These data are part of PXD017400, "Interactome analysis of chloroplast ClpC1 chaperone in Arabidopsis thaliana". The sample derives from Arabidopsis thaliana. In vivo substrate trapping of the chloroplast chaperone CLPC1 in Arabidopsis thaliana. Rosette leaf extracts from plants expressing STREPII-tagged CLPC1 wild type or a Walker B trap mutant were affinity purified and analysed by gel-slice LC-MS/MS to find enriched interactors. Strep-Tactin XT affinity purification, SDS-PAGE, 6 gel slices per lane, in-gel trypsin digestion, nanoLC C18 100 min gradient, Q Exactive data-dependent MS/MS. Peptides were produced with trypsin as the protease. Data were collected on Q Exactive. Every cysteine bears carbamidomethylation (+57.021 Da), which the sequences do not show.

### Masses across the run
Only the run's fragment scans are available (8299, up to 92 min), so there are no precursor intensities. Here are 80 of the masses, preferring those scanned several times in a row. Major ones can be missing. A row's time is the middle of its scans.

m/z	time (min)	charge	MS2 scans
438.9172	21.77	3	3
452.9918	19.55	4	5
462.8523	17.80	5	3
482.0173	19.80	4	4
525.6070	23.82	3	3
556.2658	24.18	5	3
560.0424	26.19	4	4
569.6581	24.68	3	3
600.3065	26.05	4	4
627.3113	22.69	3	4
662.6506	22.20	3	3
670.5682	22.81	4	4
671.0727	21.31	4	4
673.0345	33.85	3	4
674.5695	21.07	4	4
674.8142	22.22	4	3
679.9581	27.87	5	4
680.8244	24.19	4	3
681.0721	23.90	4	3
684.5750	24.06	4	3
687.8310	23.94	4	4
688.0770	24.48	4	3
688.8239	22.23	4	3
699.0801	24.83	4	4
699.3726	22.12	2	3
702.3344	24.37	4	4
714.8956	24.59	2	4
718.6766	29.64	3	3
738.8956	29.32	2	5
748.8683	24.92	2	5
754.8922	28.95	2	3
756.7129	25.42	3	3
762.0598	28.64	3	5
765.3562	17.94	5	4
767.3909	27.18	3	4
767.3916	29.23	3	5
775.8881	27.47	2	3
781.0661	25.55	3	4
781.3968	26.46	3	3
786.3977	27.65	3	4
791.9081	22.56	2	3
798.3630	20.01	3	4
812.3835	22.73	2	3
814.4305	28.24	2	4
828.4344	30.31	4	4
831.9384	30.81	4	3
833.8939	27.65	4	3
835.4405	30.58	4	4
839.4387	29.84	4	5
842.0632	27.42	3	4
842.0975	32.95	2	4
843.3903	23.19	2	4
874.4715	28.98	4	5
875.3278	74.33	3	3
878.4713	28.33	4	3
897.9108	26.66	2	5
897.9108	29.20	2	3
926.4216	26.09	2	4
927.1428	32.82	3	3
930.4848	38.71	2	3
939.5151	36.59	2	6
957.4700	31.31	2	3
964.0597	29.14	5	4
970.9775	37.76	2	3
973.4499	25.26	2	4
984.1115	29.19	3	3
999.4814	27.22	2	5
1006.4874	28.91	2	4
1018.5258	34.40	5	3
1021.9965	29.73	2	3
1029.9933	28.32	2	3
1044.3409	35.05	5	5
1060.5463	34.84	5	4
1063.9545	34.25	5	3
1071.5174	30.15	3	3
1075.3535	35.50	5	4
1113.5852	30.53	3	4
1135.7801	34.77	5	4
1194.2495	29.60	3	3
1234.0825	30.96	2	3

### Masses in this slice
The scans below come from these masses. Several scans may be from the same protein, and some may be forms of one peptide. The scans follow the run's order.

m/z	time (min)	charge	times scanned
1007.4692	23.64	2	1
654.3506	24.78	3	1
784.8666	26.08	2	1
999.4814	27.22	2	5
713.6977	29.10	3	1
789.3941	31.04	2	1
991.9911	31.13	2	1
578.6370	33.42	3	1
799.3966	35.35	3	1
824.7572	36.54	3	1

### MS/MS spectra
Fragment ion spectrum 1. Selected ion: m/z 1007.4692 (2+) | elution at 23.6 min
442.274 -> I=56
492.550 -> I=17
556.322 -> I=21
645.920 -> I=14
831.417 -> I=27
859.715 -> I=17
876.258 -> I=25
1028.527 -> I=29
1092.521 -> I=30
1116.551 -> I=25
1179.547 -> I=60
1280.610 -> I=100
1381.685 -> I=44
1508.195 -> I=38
Matches: {"LFEDQTTSNFM(ox)QNPGIR": "fairly confident"}
Peak labels: 442.27 is y4, 556.32 is y5, 831.42 is y7, 1092.52 is y9, 1179.55 is y10, 1280.61 is y11, 1028.53 is y9-CH4SO

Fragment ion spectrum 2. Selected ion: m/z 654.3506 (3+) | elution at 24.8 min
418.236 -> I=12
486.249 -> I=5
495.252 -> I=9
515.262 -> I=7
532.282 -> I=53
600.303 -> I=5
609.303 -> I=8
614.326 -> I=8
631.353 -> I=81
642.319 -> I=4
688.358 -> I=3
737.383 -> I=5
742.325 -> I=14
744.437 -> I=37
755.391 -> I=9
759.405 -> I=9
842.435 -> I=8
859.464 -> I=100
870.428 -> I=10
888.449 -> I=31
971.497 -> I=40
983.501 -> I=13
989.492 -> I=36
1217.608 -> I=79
Matches: {"YALKPDAETLDIVNTAAR": "confident"}
Peak labels: 418.24 is y4, 532.28 is y5, 631.35 is y6, 744.44 is y7, 859.46 is y8, 688.36 is b6, 759.41 is b7, 888.45 is b8, 989.49 is b9, 495.25 is b9^2, 1217.61 is b11, 609.30 is b11^2, 515.26 is y5-NH3, 614.33 is y6-NH3, 842.44 is y8-NH3, 870.43 is b8-H2O, 971.50 is b9-H2O, 486.25 is b9-H2O^2, 600.30 is b11-H2O^2

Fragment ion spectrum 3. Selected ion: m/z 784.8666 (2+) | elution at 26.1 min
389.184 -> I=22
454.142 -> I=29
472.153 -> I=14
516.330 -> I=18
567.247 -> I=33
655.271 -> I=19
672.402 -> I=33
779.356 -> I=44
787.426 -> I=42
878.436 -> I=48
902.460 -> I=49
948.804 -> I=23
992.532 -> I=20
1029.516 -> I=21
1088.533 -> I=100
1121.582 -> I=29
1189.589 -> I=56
Matches: {"YSETWDDGVLIDR": "fairly confident"}
Peak labels: 672.40 is y6, 787.43 is y7, 902.46 is y8, 1088.53 is y9, 1189.59 is y10

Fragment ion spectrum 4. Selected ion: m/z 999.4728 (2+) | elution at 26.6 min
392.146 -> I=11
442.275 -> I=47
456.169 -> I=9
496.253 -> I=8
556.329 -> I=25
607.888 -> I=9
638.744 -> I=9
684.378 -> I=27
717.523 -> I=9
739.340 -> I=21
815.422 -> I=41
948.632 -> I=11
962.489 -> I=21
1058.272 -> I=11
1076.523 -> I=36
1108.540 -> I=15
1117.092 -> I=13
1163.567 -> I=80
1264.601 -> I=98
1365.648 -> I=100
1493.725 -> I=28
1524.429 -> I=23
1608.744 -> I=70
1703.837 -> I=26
Relative to scan 1, this peptide measures about 15.99 Da lighter. Shared peaks include scan 1's y4 and y5. Moved by the same mass: scan 1's y7 to 815.42, y9 to 1076.52, y10 to 1163.57, y11 to 1264.60.
Matches: {"LFEDQTTSNFMQNPGIR": "confident"}
Peak labels: 442.28 is y4, 556.33 is y5, 684.38 is y6, 815.42 is y7, 962.49 is y8, 1076.52 is y9, 1163.57 is y10, 1264.60 is y11, 1365.65 is y12, 1493.73 is y13, 1608.74 is y14, 392.15 is int. FED

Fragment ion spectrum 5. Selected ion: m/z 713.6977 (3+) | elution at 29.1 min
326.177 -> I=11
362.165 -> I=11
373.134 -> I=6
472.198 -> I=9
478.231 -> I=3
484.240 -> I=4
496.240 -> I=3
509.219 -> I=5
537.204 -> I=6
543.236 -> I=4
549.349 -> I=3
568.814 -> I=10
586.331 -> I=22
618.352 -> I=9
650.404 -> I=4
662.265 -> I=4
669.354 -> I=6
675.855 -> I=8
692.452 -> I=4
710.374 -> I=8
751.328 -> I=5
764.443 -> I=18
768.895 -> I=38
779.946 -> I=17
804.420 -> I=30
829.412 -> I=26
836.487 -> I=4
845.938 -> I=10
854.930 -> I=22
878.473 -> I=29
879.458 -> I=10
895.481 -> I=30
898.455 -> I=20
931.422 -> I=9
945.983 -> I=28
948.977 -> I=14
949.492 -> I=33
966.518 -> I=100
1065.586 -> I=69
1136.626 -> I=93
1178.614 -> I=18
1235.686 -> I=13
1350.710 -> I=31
Matches: {"ELTSTAGEDVAVAMNTFVKR": "confident"}
Peak labels: 549.35 is y4, 650.40 is y5, 764.44 is y6, 895.48 is y7, 966.52 is y8, 1065.59 is y9, 1136.63 is y10, 568.81 is y10^2, 1235.69 is y11, 618.35 is y11^2, 1350.71 is y12, 675.86 is y12^2, 768.90 is y14^2, 804.42 is y15^2, 854.93 is y16^2, 898.46 is y17^2, 948.98 is y18^2, 949.49 is y8-NH3, 845.94 is y16-H2O^2, 373.13 is int. AGED

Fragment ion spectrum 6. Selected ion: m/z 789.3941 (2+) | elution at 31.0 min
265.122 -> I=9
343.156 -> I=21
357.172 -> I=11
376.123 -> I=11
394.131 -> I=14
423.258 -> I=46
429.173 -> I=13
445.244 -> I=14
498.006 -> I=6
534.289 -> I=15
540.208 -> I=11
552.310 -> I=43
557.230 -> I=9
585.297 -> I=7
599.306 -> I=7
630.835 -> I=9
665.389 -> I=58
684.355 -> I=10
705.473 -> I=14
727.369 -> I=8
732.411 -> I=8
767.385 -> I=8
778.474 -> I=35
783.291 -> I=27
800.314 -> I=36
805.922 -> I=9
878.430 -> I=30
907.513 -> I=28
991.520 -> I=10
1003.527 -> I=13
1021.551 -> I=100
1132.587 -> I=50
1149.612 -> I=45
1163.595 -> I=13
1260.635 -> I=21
Matches: {"(fo)-SANQQNEILEYLK": "leaning"}
Peak labels: 423.26 is y3, 552.31 is y4, 665.39 is y5, 778.47 is y6, 907.51 is y7, 1021.55 is y8, 1149.61 is y9, 429.17 is b4, 557.23 is b5, 800.31 is b7, 534.29 is y4-H2O, 1003.53 is y8-H2O, 1132.59 is y9-NH3, 1260.64 is y10-NH3, 630.84 is y10-NH3^2, 540.21 is b5-NH3, 783.29 is b7-NH3

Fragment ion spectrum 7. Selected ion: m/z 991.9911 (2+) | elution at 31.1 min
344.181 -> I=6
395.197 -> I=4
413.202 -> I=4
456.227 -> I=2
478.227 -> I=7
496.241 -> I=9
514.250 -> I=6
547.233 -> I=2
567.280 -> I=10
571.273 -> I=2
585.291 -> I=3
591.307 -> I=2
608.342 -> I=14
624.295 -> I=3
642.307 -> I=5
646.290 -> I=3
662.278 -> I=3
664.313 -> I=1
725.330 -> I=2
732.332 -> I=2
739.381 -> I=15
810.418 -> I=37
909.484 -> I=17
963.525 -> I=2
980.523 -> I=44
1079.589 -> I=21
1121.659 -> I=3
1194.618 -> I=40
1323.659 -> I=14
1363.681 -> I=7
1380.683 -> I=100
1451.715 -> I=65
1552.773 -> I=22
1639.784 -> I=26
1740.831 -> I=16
Against scan 5, the neutral mass is about 156.10 Da lighter. Moved by the same mass: that scan's y6 to 608.34 (y5 here), y7 to 739.38 (y6 here), y8 to 810.42 (y7 here), y9 to 909.48 (y8 here), y10 to 980.52 (y9 here).
Matches: {"ELTSTAGEDVAVAMNTFVK": "confident"}
Peak labels: 608.34 is y5, 739.38 is y6, 810.42 is y7, 909.48 is y8, 980.52 is y9, 1079.59 is y10, 1194.62 is y11, 1323.66 is y12, 1380.68 is y13, 1451.72 is y14, 1552.77 is y15, 1639.78 is y16, 1740.83 is y17, 344.18 is b3, 591.31 is y5-NH3, 413.20 is b4-H2O, 514.25 is b5-H2O, 585.29 is b6-H2O, 642.31 is b7-H2O

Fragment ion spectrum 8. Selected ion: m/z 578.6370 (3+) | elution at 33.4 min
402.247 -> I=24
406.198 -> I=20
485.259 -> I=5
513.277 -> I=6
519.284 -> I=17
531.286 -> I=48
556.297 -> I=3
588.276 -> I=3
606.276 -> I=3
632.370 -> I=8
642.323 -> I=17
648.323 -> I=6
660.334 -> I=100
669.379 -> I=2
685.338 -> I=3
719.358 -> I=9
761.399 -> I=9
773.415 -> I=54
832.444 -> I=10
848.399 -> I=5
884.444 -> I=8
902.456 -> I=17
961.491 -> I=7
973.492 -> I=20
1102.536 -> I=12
Matches: {"YIELLEAEIEELNR": "confident"}
Peak labels: 402.25 is y3, 531.29 is y4, 660.33 is y5, 773.42 is y6, 902.46 is y7, 973.49 is y8, 1102.54 is y9, 406.20 is b3, 519.28 is b4, 632.37 is b5, 761.40 is b6, 832.44 is b7, 961.49 is b8, 513.28 is y4-H2O, 642.32 is y5-H2O, 884.44 is y7-H2O, 485.26 is int. ELLE

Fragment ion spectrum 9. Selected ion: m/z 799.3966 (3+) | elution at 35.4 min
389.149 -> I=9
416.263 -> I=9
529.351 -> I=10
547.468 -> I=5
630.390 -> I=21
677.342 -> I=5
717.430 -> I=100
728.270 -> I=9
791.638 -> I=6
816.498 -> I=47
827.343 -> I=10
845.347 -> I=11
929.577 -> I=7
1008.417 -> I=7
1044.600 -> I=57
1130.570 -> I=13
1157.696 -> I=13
Matches: {"AEEDAETVYACIDLVSTIIQR": "confident"}
Peak labels: 416.26 is y3, 529.35 is y4, 630.39 is y5, 717.43 is y6, 816.50 is y7, 929.58 is y8, 1044.60 is y9, 1157.70 is y10, 845.35 is b8, 1008.42 is b9, 728.27 is b7-H2O, 827.34 is b8-H2O, 389.15 is int. CID

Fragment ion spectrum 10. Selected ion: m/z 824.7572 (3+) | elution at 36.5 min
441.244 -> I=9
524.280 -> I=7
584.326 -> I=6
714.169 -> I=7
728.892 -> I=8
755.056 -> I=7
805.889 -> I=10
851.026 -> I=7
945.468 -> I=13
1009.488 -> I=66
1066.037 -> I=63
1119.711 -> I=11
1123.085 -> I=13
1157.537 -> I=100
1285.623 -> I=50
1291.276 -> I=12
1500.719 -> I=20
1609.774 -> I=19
Matches: {"DILLEYVQNVKPEFMEMFVK": "fairly confident"}
Peak labels: 524.28 is y4, 1157.54 is y9, 1285.62 is y10, 1009.49 is y16^2, 1066.04 is y17^2, 584.33 is b5, 1609.77 is y13-NH3, 441.24 is int. VQNV

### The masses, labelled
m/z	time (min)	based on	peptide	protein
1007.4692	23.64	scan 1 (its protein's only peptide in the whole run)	LFEDQTTSNFM(ox)QNPGIR	hypothetical protein (A0A7G2F7N6) (rests on one peptide)
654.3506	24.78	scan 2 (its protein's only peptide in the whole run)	YALKPDAETLDIVNTAAR	hypothetical protein (A0A384KJY5) (rests on one peptide)
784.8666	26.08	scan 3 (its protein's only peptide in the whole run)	YSETWDDGVLIDR	ARC3 (rests on one peptide)
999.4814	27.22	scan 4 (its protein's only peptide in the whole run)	LFEDQTTSNFMQNPGIR	hypothetical protein (A0A7G2F7N6) (rests on one peptide)
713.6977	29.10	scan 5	ELTSTAGEDVAVAMNTFVKR	F24D7.19
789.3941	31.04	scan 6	(fo)-SANQQNEILEYLK (uncertain)	F24D7.19, if the peptide is right
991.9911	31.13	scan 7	ELTSTAGEDVAVAMNTFVK	F24D7.19
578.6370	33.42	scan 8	YIELLEAEIEELNR	F24D7.19
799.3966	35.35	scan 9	AEEDAETVYACIDLVSTIIQR	Similarity to ribosomal protein 30S subunit (Q9FLV3)
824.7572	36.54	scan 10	DILLEYVQNVKPEFMEMFVK	F24D7.19

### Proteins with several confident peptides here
- Scans 5, 7, 8 and 10: 4 peptides of At1g63610 (F24D7.19, Q9CAC8). These scans cover residues 87-106, 217-230 and 257-276 of its 340 residues. Scan 6 may belong here too.